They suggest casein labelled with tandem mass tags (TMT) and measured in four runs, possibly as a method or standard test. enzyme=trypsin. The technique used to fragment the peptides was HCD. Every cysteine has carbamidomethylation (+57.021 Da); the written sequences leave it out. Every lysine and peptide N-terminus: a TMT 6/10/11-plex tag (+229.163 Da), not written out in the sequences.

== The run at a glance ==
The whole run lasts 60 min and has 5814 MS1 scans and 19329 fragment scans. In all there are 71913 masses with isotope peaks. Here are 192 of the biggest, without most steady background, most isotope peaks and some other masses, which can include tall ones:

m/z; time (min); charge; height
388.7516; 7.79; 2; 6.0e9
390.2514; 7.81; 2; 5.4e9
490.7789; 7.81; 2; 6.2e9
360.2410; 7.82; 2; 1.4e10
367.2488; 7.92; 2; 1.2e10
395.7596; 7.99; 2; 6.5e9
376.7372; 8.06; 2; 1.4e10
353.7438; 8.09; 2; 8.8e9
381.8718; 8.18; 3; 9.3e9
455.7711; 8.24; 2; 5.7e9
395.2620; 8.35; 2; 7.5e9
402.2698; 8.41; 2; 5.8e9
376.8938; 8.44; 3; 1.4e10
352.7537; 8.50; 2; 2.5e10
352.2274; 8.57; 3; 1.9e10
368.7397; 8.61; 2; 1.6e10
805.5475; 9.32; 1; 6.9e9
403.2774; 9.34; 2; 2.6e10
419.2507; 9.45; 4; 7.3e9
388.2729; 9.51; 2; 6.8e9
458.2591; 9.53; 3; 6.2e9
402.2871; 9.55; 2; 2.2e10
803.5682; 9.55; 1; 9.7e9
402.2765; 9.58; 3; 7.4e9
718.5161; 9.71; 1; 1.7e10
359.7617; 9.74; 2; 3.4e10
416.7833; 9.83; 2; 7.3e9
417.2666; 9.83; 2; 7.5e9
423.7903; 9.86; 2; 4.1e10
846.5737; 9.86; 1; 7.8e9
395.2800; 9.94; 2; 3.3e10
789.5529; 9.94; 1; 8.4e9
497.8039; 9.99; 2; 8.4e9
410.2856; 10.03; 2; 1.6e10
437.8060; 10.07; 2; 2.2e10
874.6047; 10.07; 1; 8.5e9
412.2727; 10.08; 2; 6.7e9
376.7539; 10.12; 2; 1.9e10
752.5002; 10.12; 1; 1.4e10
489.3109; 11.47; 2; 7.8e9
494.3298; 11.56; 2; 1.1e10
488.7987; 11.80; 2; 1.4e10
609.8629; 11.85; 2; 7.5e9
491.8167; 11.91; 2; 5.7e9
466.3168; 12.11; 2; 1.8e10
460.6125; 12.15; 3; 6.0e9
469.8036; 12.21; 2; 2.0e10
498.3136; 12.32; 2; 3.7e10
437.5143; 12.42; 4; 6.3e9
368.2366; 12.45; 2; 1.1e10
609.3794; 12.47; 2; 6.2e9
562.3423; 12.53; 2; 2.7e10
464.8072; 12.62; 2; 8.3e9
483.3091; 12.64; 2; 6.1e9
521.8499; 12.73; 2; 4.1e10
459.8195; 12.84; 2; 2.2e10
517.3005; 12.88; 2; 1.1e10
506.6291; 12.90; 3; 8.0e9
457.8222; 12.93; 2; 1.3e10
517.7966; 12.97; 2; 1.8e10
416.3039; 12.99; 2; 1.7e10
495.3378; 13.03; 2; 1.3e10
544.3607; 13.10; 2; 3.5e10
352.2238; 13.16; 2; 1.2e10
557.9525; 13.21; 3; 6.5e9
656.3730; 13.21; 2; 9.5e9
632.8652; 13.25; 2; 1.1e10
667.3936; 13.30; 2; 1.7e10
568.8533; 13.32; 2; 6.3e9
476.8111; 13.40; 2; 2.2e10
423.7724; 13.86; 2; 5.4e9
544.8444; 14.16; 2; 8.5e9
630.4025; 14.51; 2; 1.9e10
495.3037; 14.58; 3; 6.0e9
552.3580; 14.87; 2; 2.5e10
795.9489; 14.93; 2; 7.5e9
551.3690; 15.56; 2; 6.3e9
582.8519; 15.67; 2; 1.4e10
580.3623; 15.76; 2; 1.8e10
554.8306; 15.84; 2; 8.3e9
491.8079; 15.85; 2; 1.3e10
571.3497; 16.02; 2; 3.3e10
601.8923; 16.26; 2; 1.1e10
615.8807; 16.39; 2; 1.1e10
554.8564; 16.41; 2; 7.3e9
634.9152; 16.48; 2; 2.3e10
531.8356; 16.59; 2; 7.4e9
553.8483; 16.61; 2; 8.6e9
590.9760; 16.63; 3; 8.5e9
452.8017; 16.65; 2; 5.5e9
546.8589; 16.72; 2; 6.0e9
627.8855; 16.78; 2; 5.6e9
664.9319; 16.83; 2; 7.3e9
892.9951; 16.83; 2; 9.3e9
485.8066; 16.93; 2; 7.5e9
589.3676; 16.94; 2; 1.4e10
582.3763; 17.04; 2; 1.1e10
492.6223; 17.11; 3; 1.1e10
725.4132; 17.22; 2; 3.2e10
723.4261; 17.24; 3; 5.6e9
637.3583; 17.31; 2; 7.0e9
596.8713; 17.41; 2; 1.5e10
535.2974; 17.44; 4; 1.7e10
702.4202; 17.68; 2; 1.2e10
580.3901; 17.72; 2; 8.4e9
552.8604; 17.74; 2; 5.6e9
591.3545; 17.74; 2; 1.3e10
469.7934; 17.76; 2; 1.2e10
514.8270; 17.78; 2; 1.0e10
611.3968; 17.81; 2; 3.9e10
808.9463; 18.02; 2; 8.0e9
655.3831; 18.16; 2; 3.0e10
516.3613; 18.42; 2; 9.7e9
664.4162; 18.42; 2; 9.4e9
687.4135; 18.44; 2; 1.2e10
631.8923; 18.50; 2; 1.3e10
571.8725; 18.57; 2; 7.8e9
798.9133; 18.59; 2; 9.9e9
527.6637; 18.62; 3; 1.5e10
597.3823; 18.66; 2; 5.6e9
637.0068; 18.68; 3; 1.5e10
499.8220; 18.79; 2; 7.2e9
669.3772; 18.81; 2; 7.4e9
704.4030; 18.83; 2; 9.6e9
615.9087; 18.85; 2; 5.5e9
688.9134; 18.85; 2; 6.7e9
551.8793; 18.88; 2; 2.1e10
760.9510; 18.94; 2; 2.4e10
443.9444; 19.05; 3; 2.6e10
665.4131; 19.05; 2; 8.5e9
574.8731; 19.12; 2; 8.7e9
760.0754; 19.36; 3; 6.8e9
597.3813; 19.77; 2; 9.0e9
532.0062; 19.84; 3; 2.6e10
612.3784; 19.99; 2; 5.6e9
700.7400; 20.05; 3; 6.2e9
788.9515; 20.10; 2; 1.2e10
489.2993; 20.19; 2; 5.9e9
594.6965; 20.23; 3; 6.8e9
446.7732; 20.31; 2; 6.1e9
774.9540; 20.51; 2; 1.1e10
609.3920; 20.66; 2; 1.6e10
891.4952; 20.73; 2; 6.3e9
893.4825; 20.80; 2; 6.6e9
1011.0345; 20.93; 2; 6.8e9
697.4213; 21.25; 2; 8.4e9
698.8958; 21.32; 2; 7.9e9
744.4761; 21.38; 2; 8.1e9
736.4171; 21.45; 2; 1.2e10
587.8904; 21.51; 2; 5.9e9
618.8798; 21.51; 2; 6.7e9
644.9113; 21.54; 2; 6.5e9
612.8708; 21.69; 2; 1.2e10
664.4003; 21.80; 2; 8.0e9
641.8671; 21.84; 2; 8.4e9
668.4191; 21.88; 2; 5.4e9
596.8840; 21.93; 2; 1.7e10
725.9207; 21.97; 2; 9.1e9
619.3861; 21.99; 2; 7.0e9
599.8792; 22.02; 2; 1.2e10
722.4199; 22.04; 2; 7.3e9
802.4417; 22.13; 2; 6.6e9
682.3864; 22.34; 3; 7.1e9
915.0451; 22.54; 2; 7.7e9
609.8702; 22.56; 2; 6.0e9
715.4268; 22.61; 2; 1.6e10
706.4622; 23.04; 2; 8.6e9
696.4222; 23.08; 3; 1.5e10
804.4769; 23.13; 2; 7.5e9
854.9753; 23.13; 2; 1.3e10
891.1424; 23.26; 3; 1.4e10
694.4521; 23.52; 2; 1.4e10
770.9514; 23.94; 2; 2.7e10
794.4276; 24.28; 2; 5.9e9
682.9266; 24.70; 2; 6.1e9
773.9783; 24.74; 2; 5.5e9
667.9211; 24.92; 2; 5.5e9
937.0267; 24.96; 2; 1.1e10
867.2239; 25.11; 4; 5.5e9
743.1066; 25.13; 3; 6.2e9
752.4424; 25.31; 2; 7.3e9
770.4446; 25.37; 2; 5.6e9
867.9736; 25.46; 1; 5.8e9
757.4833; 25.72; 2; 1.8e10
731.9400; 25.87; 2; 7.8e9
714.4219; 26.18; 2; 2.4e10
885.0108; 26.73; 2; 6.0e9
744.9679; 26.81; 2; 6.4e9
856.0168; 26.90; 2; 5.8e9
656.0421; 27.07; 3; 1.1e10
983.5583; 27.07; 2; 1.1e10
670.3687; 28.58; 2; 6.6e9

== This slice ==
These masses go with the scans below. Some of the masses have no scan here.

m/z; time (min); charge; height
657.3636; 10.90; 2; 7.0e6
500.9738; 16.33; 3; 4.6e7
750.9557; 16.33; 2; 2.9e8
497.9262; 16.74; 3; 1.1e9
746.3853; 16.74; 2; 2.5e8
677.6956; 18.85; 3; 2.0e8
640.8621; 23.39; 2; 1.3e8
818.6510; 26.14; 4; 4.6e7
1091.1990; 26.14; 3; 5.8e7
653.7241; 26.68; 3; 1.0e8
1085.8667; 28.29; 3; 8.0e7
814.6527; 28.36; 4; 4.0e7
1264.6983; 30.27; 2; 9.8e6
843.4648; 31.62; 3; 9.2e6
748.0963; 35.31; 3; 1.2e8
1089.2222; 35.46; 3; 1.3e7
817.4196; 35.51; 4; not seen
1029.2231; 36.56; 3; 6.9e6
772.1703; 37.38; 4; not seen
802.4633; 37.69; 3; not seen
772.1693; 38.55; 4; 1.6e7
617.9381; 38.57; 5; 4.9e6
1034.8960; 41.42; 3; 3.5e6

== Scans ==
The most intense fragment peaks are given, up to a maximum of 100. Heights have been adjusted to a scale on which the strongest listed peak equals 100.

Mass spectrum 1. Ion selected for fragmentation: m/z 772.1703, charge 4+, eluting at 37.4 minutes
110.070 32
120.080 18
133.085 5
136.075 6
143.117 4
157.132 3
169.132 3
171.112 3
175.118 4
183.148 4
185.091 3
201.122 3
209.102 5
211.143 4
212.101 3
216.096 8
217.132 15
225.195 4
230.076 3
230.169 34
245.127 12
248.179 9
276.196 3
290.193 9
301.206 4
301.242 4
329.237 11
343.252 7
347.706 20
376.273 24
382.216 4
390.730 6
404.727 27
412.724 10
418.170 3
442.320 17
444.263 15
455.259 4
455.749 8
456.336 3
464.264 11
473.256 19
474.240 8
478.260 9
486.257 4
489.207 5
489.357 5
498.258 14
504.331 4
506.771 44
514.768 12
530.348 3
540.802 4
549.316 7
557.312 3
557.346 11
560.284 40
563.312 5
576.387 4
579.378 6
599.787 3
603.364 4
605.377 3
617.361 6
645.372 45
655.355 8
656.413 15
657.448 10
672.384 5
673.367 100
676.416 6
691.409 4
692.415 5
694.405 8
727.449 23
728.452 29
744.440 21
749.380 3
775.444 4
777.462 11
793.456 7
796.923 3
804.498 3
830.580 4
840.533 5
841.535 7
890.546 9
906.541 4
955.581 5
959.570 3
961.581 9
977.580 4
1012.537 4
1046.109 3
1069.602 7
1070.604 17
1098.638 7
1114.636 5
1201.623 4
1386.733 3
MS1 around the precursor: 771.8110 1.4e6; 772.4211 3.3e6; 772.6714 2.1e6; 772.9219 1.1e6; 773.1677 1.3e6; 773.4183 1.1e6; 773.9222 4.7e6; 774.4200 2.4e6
Call: VIHDNFGIMEGLMTTVHAITATQK - high, 90%
Marked peaks:
imm. H	110.070
imm. F	120.080
tag ion	230.169
b3^2+	290.193
a1	301.242
b1	329.237
b4^2+	347.706
y1	376.273
b5^2+	404.727
b2	442.320
b6^2+	478.260
b7-NH3^2+	498.258
y2	504.331
b7^2+	506.771
b8^2+	563.312
b3	579.378
y3	605.377
y4	676.416
b4	694.405
y5	777.462
y6	890.546
y7	961.581
b7	1012.537
y8	1098.638

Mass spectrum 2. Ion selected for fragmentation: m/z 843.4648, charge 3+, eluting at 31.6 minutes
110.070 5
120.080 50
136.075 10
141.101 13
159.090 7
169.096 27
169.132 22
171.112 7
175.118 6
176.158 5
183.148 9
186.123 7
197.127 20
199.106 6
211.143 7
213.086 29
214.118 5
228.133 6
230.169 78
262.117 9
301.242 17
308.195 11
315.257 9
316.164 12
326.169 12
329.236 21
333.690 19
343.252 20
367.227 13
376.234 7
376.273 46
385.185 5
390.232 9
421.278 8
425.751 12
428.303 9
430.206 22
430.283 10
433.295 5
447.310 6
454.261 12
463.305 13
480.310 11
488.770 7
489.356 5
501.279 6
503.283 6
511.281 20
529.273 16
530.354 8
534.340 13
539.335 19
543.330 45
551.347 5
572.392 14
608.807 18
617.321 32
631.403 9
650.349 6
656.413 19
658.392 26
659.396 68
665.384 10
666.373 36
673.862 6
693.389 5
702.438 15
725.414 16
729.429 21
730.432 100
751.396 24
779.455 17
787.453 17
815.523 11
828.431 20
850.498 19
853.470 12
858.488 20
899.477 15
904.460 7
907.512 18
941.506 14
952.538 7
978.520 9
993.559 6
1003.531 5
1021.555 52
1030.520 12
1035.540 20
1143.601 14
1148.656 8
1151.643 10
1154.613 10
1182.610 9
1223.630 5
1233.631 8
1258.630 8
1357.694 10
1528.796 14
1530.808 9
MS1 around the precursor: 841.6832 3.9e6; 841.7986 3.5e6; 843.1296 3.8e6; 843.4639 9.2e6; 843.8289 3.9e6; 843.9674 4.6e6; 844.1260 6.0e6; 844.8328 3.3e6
Call: HIADLAGNPDLVLPVPAFNVIN - moderate, 75%
Marked peaks:
imm. H	110.070
imm. F	120.080
y2-H2O	228.133
tag ion	230.169
int(PAF)	316.164
int(PDL)	326.169
b4^2+	333.690
b1	367.227
b5^2+	390.232
b6^2+	425.751
int(PAFN)	430.206
b7^2+	454.261
b2	480.310
b8^2+	511.281
int(PAFNV)	529.273
b3	551.347
b10-NH3^2+	608.807
b10^2+	617.321
b4	666.373
b11^2+	673.862
b5	779.455
b6	850.498
b7	907.512
a8	993.559
b8	1021.555
b10	1233.631

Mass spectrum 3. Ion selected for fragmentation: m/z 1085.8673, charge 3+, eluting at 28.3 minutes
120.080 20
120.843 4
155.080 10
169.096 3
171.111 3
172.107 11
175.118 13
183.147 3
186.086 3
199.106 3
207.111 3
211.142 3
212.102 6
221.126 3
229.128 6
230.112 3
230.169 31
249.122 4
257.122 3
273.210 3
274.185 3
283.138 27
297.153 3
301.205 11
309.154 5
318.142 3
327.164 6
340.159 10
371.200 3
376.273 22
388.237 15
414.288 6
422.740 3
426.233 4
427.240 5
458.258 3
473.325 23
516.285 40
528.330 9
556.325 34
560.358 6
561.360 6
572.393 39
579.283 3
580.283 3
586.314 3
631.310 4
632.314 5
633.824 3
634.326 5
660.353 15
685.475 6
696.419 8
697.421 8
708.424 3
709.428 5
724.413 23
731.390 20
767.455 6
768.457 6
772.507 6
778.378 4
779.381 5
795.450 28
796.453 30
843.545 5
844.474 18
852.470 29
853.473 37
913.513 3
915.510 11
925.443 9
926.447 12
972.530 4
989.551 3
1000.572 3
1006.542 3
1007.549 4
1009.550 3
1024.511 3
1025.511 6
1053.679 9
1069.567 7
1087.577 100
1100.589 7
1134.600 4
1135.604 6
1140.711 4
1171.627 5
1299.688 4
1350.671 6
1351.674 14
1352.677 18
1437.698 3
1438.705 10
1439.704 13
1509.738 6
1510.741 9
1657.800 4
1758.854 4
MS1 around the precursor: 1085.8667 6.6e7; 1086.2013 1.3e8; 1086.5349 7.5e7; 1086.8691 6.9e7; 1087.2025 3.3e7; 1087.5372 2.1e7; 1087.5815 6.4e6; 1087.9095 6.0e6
Call: ASPAPAAGPGQMSFTFASPTQVFFDGANVR - very high, 99%
Marked peaks:
imm. F	120.080
y1	175.118
int(GPG)	212.102
tag ion	230.169
a1	273.210
y2	274.185
int(PGQ)	283.138
int(PAAG)	297.153
b1	301.205
int(PTQ-H2O)	309.154
int(PTQ)	327.164
int(GPGQ)	340.159
y3-NH3	371.200
b2	388.237
int(PTQV)	426.233
y5	516.285
a4	528.330
b4	556.325
y6	631.310
a6	696.419
b6	724.413
a7	767.455
y7	778.378
b7	795.450
b8	852.470
y8	925.443
b10	1006.542
y9	1024.511
b11	1134.600
y12	1350.671
b13	1352.677
y13	1437.698

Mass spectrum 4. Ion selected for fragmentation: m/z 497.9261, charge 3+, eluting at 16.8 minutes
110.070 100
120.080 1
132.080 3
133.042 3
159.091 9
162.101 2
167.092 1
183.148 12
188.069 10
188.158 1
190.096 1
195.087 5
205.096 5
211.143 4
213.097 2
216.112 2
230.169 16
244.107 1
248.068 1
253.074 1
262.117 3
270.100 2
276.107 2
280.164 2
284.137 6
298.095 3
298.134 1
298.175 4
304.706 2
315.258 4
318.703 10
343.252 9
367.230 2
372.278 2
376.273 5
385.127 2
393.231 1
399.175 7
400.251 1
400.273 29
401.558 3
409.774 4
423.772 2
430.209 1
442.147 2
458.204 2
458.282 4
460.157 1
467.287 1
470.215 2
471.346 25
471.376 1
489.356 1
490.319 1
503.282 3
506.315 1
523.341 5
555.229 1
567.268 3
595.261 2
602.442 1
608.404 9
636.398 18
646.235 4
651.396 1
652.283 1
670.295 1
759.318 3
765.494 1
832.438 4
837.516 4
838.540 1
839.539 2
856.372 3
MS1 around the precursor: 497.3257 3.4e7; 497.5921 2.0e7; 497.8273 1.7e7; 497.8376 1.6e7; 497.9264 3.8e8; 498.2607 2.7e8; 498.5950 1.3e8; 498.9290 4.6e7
Call: LGVHPLSCHGW - very high, 99%
Marked peaks:
imm. H	110.070
imm. C(cam)	133.042
imm. W	159.091
int(HG-CO)	167.092
int(PL-CO)	183.148
int(HG)	195.087
y1	205.096
int(PL)	211.143
tag ion	230.169
y2-H2O	244.107
int(SC)	248.068
y2	262.117
int(CH-CO)	270.100
int(PLS-H2O)	280.164
int(CH)	298.095
int(PLS)	298.175
a1	315.258
b4^2+	318.703
b1	343.252
b5^2+	367.230
a2	372.278
int(SCH)	385.127
y3	399.175
b2	400.273
b6^2+	423.772
int(SCHG)	442.147
int(PLSC)	458.204
b7-H2O^2+	458.282
b7^2+	467.287
a3	471.346
int(PLSCH)	595.261
a4	608.404
b4	636.398
y5	646.235
int(PLSCHG)	652.283
y6	759.318
y7	856.372

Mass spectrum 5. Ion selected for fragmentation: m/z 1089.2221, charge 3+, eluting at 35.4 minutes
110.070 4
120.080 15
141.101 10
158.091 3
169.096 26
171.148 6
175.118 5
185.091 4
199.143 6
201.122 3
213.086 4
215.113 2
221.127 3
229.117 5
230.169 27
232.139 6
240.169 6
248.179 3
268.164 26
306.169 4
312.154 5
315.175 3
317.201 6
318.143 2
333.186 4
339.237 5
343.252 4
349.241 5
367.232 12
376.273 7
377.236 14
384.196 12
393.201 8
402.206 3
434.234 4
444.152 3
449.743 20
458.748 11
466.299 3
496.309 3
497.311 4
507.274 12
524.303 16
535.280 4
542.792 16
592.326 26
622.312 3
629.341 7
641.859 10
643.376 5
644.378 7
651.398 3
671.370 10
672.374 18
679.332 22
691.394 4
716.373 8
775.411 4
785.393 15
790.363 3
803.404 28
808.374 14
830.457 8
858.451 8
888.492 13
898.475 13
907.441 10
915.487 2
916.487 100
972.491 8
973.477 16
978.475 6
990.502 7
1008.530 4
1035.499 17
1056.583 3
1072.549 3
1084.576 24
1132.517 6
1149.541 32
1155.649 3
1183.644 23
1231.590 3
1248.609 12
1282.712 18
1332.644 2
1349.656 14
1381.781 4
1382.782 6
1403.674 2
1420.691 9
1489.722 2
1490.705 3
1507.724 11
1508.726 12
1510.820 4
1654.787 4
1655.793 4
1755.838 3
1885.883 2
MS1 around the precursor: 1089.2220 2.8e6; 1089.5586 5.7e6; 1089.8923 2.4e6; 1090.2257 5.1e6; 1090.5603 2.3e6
Call: SPSQSSLPAVVVETFSATVNGAVEGSTTTGR - very high, 99%
Marked peaks:
imm. F	120.080
int(PA-CO)	141.101
y1-NH3	158.091
int(PA)	169.096
int(VV-CO)	171.148
y1	175.118
int(PS)	185.091
int(VV)	199.143
int(SL)	201.122
y2-NH3	215.113
int(VE)	229.117
tag ion	230.169
y2	232.139
int(PAV)	268.164
y3-H2O	315.175
b1	317.201
y3	333.186
int(PAVV)	367.232
y4	434.234
int(PAVVV)	466.299
y5	535.280
y6	622.312
b4	629.341
y7	679.332
b5	716.373
a6	775.411
b6-H2O	785.393
y8-H2O	790.363
b6	803.404
y8	808.374
a7	888.492
b7-H2O	898.475
y9	907.441
b7	916.487
y10	978.475
y11	1035.499
a9	1056.583
b9	1084.576
y12-NH3	1132.517
y12	1149.541
a10	1155.649
b10	1183.644
y13-NH3	1231.590
y13	1248.609
b11	1282.712
y14	1349.656
b12	1381.781
b12 iso1	1382.782
y15-NH3	1403.674
y15	1420.691
y16-H2O	1489.722
y16-NH3	1490.705
y16	1507.724
y16 iso1	1508.726
b13	1510.820
y17	1654.787
y17 iso1	1655.793
y18	1755.838

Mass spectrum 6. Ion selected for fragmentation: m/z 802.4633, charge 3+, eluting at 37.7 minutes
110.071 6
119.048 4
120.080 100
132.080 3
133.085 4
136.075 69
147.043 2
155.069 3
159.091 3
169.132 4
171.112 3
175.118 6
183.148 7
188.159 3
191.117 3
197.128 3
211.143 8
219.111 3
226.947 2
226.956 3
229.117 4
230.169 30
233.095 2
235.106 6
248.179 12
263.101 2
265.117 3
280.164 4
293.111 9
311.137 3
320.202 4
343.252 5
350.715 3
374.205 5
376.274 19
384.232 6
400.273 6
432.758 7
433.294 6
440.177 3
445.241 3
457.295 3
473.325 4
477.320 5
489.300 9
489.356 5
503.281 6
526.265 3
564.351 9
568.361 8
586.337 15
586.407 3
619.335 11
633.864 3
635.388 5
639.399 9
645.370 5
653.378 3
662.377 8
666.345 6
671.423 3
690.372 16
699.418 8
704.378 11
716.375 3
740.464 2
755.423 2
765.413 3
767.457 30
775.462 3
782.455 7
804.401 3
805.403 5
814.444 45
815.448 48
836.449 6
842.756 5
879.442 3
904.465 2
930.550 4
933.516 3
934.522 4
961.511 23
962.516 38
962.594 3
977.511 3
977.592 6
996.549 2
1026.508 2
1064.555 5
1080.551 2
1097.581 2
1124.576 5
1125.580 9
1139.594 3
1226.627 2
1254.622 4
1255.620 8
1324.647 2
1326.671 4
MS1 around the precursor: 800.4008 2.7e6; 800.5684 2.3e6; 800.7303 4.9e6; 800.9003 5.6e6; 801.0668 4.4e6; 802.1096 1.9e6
Call: GLPAAQPLYAVVDVFASTK - very high, 98%
Marked peaks:
imm. F	120.080
imm. Y	136.075
tag ion	230.169
int(PLY)	374.205
y1	376.274
b2	400.273
int(PLYA)	445.241
y2	477.320
y3	564.351
b4	568.361
y4	635.388
b5	639.399
b6	767.457
y5	782.455
b8	977.592
y7	996.549

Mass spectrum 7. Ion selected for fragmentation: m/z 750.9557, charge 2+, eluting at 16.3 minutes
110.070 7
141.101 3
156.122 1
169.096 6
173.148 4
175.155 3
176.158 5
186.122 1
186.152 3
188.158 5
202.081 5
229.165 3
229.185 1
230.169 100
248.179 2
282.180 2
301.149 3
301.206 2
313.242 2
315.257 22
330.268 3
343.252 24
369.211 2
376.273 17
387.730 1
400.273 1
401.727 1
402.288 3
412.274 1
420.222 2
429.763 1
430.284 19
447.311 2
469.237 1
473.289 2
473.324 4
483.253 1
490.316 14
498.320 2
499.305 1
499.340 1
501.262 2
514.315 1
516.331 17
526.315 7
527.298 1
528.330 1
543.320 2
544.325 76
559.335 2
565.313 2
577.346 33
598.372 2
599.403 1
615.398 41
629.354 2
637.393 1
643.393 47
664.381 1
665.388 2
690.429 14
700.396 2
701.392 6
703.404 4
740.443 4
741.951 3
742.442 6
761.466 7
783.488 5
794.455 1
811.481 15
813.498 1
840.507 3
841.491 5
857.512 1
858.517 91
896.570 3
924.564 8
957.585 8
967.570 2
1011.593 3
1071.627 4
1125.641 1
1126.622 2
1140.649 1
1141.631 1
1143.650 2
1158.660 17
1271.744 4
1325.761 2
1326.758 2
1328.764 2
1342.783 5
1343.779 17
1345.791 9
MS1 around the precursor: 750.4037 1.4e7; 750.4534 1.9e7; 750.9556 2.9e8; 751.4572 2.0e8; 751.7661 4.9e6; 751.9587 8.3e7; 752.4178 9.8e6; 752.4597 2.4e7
Call: ISNVPAISNK - very high, 99%
Marked peaks:
int(PA-CO)	141.101
int(PA)	169.096
int(SN)	202.081
tag ion	230.169
int(PAI)	282.180
int(SNV)	301.149
a1	315.257
b1	343.252
int(PAIS)	369.211
y1	376.273
a2	402.288
b2-H2O	412.274
y6^2+	429.763
b2	430.284
y2-NH3	473.289
int(PAISN)	483.253
y2	490.316
a3	516.331
b3-H2O	526.315
b3-NH3	527.298
b3	544.325
y3-H2O	559.335
y3	577.346
a4	615.398
b4	643.393
y4	690.429
b5	740.443
p-H2O^2+	741.951
p-NH3^2+	742.442
y5	761.466
a6	783.488
b6-NH3	794.455
b6	811.481
y6-H2O	840.507
y6-NH3	841.491
y6	858.517
a7	896.570
b7	924.564
y7	957.585
b8	1011.593
y8	1071.627
b9	1125.641
y9-H2O	1140.649
y9-NH3	1141.631
y9	1158.660

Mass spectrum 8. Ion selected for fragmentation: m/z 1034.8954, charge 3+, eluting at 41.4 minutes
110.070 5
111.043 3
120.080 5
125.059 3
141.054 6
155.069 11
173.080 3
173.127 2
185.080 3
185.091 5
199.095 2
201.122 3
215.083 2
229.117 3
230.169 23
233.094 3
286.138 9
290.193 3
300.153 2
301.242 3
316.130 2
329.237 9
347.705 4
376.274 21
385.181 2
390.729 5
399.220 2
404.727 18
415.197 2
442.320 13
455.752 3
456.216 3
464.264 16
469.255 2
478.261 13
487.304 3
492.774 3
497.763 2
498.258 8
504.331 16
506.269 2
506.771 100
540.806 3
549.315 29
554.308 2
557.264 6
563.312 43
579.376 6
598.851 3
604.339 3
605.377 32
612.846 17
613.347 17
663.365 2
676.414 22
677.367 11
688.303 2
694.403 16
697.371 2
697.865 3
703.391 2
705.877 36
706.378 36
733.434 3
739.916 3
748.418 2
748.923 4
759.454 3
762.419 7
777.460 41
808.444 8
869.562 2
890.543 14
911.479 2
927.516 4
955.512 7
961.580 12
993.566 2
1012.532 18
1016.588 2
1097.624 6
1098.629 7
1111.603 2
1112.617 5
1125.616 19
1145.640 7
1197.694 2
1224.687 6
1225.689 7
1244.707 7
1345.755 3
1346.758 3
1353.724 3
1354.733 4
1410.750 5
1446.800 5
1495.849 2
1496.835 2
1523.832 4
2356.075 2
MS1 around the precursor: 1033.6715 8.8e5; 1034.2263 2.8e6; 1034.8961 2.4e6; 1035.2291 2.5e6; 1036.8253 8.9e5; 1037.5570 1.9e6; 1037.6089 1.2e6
Call: VIHDNFGIMEGLM[+15.9949]TTVHAITATQK with an M+1 precursor - moderate, 75% or VIHDNFGIM[+15.9949]EGLMTTVHAITATQK with an M+1 precursor - very low, 15%
These differ only in where the modification sits.
Marked peaks for the leading candidate:
imm. H	110.070
imm. F	120.080
int(TV-CO)	173.127
int(TV)	201.122
tag ion	230.169
b3^2+	290.193
int(EGL)	300.153
a1	301.242
b1	329.237
b4^2+	347.705
y1	376.274
b5^2+	404.727
b2	442.320
b6-H2O^2+	469.255
b6^2+	478.261
y2-NH3	487.304
b7-H2O^2+	497.763
b7-NH3^2+	498.258
y2	504.331
b7^2+	506.771
b8-H2O^2+	554.308
b8^2+	563.312
b3	579.376
y3	605.377
y4	676.414
b4	694.403
y5-H2O	759.454
y5	777.460
b5	808.444
y6	890.543
a6	927.516
b6	955.512
y7	961.580
b7	1012.532
a8	1097.624
y8	1098.629
b8	1125.616

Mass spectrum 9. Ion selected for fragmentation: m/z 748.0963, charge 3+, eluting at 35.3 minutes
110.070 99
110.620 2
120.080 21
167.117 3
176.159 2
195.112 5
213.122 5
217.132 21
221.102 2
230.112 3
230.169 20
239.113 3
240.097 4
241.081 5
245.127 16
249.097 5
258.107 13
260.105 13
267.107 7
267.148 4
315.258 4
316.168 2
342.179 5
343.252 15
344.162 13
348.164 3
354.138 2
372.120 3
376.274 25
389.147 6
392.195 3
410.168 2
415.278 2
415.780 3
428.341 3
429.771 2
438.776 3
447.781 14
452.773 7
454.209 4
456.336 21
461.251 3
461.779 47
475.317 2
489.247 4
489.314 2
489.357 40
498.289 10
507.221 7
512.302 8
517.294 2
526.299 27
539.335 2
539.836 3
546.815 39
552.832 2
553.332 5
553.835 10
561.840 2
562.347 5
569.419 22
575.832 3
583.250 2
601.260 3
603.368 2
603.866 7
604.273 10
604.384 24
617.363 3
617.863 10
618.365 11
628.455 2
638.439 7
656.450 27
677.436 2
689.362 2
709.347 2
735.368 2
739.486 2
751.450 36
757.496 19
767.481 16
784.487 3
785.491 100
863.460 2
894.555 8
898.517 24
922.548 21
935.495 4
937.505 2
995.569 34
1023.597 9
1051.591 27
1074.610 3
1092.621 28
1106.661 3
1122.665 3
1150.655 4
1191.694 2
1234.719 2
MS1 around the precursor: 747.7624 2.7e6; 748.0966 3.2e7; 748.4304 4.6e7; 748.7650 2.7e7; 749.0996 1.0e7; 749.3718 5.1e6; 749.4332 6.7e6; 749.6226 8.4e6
Call: LILSEHEVPPFFDLK - very high, 99%
Marked peaks:
imm. H	110.070
imm. F	120.080
int(PP-CO)	167.117
int(PP)	195.112
int(PF-CO)	217.132
tag ion	230.169
int(EH-CO)	239.113
int(PF)	245.127
int(EH-H2O)	249.097
int(EH)	267.107
a1	315.258
int(PPF)	342.179
b1	343.252
int(SEH)	354.138
y1	376.274
int(PFF)	392.195
int(FFD)	410.168
a2	428.341
b6-H2O^2+	452.773
b2	456.336
b6^2+	461.779
int(PPFF)	489.247
y2	489.357
y6^2+	498.289
int(PFFD)	507.221
b7-H2O^2+	517.294
b7^2+	526.299
y7^2+	546.815
b3	569.419
b8^2+	575.832
int(PPFFD)	604.273
y3	604.384
a4	628.455
b4-H2O	638.439
b4	656.450
y4	751.450
a5	757.496
b5-H2O	767.481
b5	785.491
a6	894.555
y5	898.517
b6	922.548
y6	995.569
a7	1023.597
b7	1051.591
y7-H2O	1074.610
y7	1092.621
a8	1122.665
b8	1150.655
y8	1191.694

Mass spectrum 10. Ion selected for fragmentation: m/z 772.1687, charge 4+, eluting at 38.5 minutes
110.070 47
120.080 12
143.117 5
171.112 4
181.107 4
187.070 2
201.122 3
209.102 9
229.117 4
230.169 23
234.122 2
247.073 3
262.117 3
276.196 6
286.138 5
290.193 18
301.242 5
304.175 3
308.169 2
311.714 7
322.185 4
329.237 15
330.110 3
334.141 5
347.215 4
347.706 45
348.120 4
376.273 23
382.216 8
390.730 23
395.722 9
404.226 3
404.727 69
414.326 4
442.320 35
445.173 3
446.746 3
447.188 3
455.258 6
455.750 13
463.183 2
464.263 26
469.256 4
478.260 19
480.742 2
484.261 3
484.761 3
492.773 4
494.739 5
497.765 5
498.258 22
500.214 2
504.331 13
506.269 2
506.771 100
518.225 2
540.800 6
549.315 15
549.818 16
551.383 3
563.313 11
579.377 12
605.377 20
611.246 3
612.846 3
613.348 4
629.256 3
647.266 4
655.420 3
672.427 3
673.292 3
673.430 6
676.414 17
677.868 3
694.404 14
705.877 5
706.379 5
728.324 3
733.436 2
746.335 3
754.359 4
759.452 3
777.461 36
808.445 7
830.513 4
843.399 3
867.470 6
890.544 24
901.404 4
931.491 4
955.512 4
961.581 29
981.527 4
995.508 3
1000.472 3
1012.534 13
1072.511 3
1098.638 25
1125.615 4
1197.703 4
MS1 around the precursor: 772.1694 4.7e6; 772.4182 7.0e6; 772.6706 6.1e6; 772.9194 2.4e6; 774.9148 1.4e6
The same precursor as scan 1. Shared peaks include scan 1's y1, y2, y3, y4, y5, y6, y7 and y8.
Call: VIHDNFGIMEGLMTTVHAITATQK - very high, 99%
Marked peaks:
imm. H	110.070
imm. F	120.080
int(GI-CO)	143.117
int(GI)	171.112
int(HA-CO)	181.107
int(EG)	187.070
int(TV)	201.122
int(HA)	209.102
tag ion	230.169
int(NF-CO)	234.122
int(NF)	262.117
b3^2+	290.193
a1	301.242
int(VHA)	308.169
int(HAI)	322.185
b1	329.237
int(MTT)	334.141
b4^2+	347.706
y1	376.273
b5-H2O^2+	395.722
b5^2+	404.727
a2	414.326
b2	442.320
b6-H2O^2+	469.256
b6^2+	478.260
b7-H2O^2+	497.765
b7-NH3^2+	498.258
y2	504.331
b7^2+	506.771
y8^2+	549.818
a3	551.383
b8^2+	563.313
b3	579.377
y3	605.377
y4	676.414
b4	694.404
y5-H2O	759.452
y5	777.461
b5	808.445
y6	890.544
b6	955.512
y7	961.581
b7-NH3	995.508
b7	1012.534
y8	1098.638
b8	1125.615
y9	1197.703

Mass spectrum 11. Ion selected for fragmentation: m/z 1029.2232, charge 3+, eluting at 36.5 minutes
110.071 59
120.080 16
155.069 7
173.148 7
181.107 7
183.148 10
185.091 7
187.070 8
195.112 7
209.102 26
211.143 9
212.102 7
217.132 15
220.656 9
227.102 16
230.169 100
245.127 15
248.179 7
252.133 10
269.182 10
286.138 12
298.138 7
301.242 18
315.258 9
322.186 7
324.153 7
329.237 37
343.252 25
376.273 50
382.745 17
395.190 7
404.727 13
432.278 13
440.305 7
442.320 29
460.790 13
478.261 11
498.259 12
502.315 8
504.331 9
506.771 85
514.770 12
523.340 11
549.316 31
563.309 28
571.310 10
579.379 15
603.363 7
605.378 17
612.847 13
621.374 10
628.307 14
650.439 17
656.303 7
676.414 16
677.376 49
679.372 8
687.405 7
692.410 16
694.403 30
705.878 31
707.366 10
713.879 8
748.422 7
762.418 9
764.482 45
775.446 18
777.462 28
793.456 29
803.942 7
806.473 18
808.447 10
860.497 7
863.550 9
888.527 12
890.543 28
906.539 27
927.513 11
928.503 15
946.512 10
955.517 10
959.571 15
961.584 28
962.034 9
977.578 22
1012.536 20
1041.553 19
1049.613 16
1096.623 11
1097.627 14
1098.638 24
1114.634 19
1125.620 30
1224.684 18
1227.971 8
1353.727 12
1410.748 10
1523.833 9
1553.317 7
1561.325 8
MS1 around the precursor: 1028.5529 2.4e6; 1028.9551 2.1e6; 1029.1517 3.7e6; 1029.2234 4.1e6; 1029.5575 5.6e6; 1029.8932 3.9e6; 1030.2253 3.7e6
The same neutral mass as scan 10, at another charge, but 2 min earlier. The peaks in common include that scan's y1, y2, y3, y4, y5, y6, y7 and y8.
Call: VIHDNFGIMEGLMTTVHAITATQK - high, 90%
Marked peaks:
imm. H	110.071
imm. F	120.080
tag ion	230.169
a1	301.242
int(HAI)	322.186
b1	329.237
y1	376.273
b5^2+	404.727
b2	442.320
b6^2+	478.261
b7-NH3^2+	498.259
y2	504.331
b7^2+	506.771
b8^2+	563.309
b3	579.379
y3	605.378
y4	676.414
b4	694.403
y5	777.462
b5	808.447
y6	890.543
a6	927.513
b6	955.517
y7	961.584
b7	1012.536
a8	1097.627
y8	1098.638
b8	1125.620

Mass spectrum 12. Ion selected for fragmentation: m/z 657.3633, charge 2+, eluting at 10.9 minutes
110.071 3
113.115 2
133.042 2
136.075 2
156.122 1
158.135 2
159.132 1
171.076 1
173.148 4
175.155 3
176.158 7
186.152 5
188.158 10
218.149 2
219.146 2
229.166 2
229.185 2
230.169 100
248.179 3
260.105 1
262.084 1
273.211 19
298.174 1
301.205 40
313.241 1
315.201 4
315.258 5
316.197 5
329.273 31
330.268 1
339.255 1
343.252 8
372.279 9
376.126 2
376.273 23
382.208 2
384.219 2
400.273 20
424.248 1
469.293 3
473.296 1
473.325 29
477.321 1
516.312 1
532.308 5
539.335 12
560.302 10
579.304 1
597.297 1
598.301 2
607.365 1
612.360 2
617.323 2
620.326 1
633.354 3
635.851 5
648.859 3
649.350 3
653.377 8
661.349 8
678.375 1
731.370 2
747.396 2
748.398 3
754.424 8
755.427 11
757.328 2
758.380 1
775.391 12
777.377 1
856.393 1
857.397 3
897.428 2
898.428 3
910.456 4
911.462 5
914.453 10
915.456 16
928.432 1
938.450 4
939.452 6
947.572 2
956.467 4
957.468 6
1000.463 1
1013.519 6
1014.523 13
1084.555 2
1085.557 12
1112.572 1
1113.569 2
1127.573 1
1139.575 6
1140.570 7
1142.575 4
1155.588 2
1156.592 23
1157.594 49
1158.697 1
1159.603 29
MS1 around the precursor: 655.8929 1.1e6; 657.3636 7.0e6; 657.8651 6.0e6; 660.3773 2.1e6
Call: AVCTNYK - very high, 99%
Marked peaks:
imm. C(cam)	133.042
imm. Y	136.075
tag ion	230.169
a1	273.211
b1	301.205
a2	372.279
int(CTN)	376.126
y1	376.273
b2	400.273
a3	532.308
y2	539.335
b3	560.302
a4	633.354
y3	653.377
b4	661.349
a5	747.396
y4	754.424
b5	775.391
y5-NH3	897.428
a6	910.456
y5	914.453
b6	938.450
y6	1013.519

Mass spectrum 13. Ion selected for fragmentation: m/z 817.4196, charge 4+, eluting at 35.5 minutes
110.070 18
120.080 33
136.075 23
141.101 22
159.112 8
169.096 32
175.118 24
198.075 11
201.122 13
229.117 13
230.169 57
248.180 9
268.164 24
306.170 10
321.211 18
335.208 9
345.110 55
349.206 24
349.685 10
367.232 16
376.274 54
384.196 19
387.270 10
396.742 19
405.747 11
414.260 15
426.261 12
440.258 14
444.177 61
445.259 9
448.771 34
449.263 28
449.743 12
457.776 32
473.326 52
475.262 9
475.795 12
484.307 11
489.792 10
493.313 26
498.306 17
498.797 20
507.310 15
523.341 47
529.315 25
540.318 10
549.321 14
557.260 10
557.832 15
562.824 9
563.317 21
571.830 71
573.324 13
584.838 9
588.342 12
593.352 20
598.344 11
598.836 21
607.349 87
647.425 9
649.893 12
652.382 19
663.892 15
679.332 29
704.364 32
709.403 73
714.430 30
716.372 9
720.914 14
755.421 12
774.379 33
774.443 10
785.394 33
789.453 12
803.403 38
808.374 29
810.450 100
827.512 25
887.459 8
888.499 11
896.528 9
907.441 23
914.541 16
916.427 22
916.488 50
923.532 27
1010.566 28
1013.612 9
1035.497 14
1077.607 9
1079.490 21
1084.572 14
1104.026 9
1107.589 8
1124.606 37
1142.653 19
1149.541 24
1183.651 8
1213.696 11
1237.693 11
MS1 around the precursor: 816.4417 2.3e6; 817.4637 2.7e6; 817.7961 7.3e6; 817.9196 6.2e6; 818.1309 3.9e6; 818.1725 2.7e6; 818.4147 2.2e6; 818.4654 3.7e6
Call: SPSQSSLPAVVVETFSATVNGAVEGSTTTGR with an M+1 precursor - high, 90%
Marked peaks:
imm. F	120.080
y1	175.118
tag ion	230.169
y7	679.332
b5	716.372
b6-H2O	785.394
b6	803.403
y8	808.374
a7	888.499
y9	907.441
b7	916.488
y11	1035.497
b9	1084.572
y12	1149.541
b10	1183.651

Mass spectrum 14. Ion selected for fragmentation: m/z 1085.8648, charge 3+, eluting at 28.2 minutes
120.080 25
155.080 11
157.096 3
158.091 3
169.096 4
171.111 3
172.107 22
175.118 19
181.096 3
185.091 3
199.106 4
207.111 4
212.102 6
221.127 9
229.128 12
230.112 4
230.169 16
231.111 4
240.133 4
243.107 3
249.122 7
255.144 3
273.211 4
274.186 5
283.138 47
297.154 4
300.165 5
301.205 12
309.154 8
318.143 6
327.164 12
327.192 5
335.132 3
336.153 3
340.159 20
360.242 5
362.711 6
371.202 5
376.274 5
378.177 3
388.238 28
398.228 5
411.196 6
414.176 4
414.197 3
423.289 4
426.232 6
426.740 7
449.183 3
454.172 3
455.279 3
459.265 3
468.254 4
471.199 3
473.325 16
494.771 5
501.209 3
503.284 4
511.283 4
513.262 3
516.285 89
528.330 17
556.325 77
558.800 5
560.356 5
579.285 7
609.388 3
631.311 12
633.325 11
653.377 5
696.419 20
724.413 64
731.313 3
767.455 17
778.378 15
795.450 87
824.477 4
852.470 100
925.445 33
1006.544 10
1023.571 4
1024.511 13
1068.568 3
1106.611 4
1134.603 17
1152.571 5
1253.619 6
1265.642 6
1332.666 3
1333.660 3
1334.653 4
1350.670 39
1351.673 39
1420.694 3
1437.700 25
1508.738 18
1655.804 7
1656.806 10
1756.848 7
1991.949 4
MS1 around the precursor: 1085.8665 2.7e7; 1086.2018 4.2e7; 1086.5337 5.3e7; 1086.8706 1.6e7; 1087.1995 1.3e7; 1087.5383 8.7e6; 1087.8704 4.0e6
The same precursor as scan 3 and at about the same time. The peaks in common include that scan's y2, y5, y6, y7, y8, y9, y12 and y13.
Call: ASPAPAAGPGQMSFTFASPTQVFFDGANVR - very high, 99%
Marked peaks:
imm. F	120.080
int(GP)	155.080
int(SP-CO)	157.096
y1-NH3	158.091
int(PA)	169.096
int(PT-CO)	171.111
y1	175.118
int(PT-H2O)	181.096
int(SP)	185.091
int(PT)	199.106
int(GPG)	212.102
int(FT-CO)	221.127
int(TQ)	230.112
tag ion	230.169
int(FT-H2O)	231.111
int(APA)	240.133
int(GAN)	243.107
int(FT)	249.122
a1	273.211
y2	274.186
int(PGQ)	283.138
int(PAAG)	297.154
b1	301.205
int(PTQ-H2O)	309.154
int(SFT-H2O)	318.143
int(PTQ)	327.164
int(SFT)	336.153
int(GPGQ)	340.159
a2	360.242
y3-NH3	371.202
b2	388.238
int(PGQM)	414.176
int(SPTQ)	414.197
int(PTQV)	426.232
y4	459.265
int(PGQMS)	501.209
y5	516.285
a4	528.330
b4	556.325
y6	631.311
b5	653.377
a6	696.419
b6	724.413
a7	767.455
y7	778.378
b7	795.450
a8	824.477
b8	852.470
y8	925.445
b10	1006.544
y9	1024.511
a11	1106.611
b11	1134.603
y10	1152.571
y11	1253.619
b12	1265.642
y12-H2O	1332.666
y12-H2O iso1	1333.660
b13-H2O	1334.653
y12	1350.670
y12 iso1	1351.673
y13	1437.700
y14	1508.738
y15	1655.804
y15 iso1	1656.806
y16	1756.848

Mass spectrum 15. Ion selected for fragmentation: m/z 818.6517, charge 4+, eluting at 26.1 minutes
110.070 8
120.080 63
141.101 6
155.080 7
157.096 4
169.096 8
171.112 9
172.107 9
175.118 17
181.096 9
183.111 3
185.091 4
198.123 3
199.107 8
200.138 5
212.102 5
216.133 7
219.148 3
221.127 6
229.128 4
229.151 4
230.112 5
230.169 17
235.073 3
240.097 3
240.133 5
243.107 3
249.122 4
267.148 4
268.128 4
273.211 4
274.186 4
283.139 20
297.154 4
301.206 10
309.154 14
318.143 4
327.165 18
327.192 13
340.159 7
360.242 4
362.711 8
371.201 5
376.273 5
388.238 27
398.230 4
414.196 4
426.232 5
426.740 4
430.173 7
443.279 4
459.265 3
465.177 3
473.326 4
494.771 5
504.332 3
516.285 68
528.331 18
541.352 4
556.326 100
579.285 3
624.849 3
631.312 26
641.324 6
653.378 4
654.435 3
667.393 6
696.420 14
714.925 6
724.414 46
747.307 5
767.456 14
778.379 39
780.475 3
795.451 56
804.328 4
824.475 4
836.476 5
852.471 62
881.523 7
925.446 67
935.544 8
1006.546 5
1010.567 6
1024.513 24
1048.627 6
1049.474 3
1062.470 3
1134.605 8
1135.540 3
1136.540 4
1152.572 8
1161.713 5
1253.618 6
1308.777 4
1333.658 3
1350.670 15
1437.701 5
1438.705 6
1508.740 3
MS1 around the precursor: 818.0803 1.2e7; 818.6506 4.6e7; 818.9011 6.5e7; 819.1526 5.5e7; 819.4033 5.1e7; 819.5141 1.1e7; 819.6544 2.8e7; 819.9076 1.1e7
Relative to scan 3, the neutral mass is about 16.00 Da heavier. Recurring here: that scan's y2, y5, y6, y7, y8, y9, y12 and y13.
Call: ASPAPAAGPGQM[+15.9949]SFTFASPTQVFFDGANVR - very high, 98%
Marked peaks:
imm. F	120.080
int(PA-CO)	141.101
int(GP)	155.080
int(SP-CO)	157.096
int(PA)	169.096
int(PT-CO)	171.112
y1	175.118
int(PT-H2O)	181.096
int(SP)	185.091
int(PT)	199.107
int(GPG)	212.102
int(FT-CO)	221.127
int(TQ)	230.112
tag ion	230.169
int(M[+15.9949]S)	235.073
int(APA)	240.133
int(GAN)	243.107
int(FT)	249.122
a1	273.211
y2	274.186
int(PGQ)	283.139
int(PAAG)	297.154
b1	301.206
int(PTQ-H2O)	309.154
int(PTQ)	327.165
int(GPGQ)	340.159
a2	360.242
y3-NH3	371.201
b2	388.238
int(SPTQ)	414.196
int(PTQV)	426.232
int(PGQM[+15.9949])	430.173
y4	459.265
y5	516.285
a4	528.331
b4	556.326
y6	631.312
b5	653.378
a6	696.420
b6	724.414
a7	767.456
y7	778.379
b7	795.451
a8	824.475
b8	852.471
y8	925.446
b10	1006.546
y9	1024.513
b11	1134.605
y10-NH3	1135.540
y10-NH3 iso1	1136.540
y10	1152.572
y11	1253.618
y12	1350.670
y13	1437.701
y13 iso1	1438.705
y14	1508.740

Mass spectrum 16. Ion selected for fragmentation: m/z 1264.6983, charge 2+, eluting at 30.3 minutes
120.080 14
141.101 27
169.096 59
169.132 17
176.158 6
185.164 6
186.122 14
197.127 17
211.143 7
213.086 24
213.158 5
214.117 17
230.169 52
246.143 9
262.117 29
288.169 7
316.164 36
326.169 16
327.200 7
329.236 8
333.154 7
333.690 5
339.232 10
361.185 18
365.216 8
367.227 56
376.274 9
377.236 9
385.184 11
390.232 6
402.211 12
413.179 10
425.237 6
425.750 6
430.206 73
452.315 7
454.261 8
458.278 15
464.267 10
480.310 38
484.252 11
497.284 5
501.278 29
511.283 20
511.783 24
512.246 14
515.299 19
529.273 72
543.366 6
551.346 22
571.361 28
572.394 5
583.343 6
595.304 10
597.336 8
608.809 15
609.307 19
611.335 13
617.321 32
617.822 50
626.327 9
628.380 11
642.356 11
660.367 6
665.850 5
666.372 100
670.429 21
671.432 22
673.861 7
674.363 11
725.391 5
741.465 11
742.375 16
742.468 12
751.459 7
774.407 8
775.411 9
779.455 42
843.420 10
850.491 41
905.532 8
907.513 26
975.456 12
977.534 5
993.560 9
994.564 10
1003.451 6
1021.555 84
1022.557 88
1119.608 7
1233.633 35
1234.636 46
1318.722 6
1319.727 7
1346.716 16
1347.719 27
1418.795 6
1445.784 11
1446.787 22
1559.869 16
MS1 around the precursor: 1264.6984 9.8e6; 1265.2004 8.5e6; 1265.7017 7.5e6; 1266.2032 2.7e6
Call: HIADLAGNPDLVLPVPAFNVIN - very high, 99%
Marked peaks:
imm. F	120.080
tag ion	230.169
y2	246.143
int(PAF)	316.164
int(PDL)	326.169
y3-H2O	327.200
int(AFN)	333.154
a1	339.232
int(FNV)	361.185
int(PVPA)	365.216
b1	367.227
int(PDLV)	425.237
int(PAFN)	430.206
a2	452.315
b2	480.310
int(PAFNV)	529.273
b3	551.346
int(PVPAFN)	626.327
int(PAFNVI)	642.356
b4	666.372
b11^2+	673.861
b11^2+ iso1	674.363
a5	751.459
y7	774.407
b5	779.455
b6	850.491
b7	907.513
a8	993.560
a8 iso1	994.564
b8	1021.555
b8 iso1	1022.557
b10	1233.633
b10 iso1	1234.636
a11	1318.722
a11 iso1	1319.727
b11	1346.716
b12	1445.784

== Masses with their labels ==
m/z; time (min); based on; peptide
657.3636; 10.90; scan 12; AVCTNYK
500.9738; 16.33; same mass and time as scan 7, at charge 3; ISNVPAISNK
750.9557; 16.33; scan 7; ISNVPAISNK
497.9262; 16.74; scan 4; LGVHPLSCHGW
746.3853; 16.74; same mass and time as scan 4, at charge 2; LGVHPLSCHGW
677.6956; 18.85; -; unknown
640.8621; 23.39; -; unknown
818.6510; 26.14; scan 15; ASPAPAAGPGQM[+15.9949]SFTFASPTQVFFDGANVR
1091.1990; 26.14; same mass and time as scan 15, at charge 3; ASPAPAAGPGQM[+15.9949]SFTFASPTQVFFDGANVR
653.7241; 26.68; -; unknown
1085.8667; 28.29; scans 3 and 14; ASPAPAAGPGQMSFTFASPTQVFFDGANVR
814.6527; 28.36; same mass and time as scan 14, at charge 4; ASPAPAAGPGQMSFTFASPTQVFFDGANVR
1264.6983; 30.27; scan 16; HIADLAGNPDLVLPVPAFNVIN
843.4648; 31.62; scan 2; HIADLAGNPDLVLPVPAFNVIN (uncertain)
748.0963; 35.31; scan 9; LILSEHEVPPFFDLK
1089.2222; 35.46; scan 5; SPSQSSLPAVVVETFSATVNGAVEGSTTTGR
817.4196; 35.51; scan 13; SPSQSSLPAVVVETFSATVNGAVEGSTTTGR with an M+1 precursor
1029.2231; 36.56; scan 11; VIHDNFGIMEGLMTTVHAITATQK
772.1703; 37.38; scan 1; VIHDNFGIMEGLMTTVHAITATQK
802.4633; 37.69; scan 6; GLPAAQPLYAVVDVFASTK
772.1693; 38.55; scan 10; VIHDNFGIMEGLMTTVHAITATQK
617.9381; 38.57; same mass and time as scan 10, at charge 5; VIHDNFGIMEGLMTTVHAITATQK
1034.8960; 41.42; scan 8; VIHDNFGIMEGLM[+15.9949]TTVHAITATQK with an M+1 precursor (site uncertain)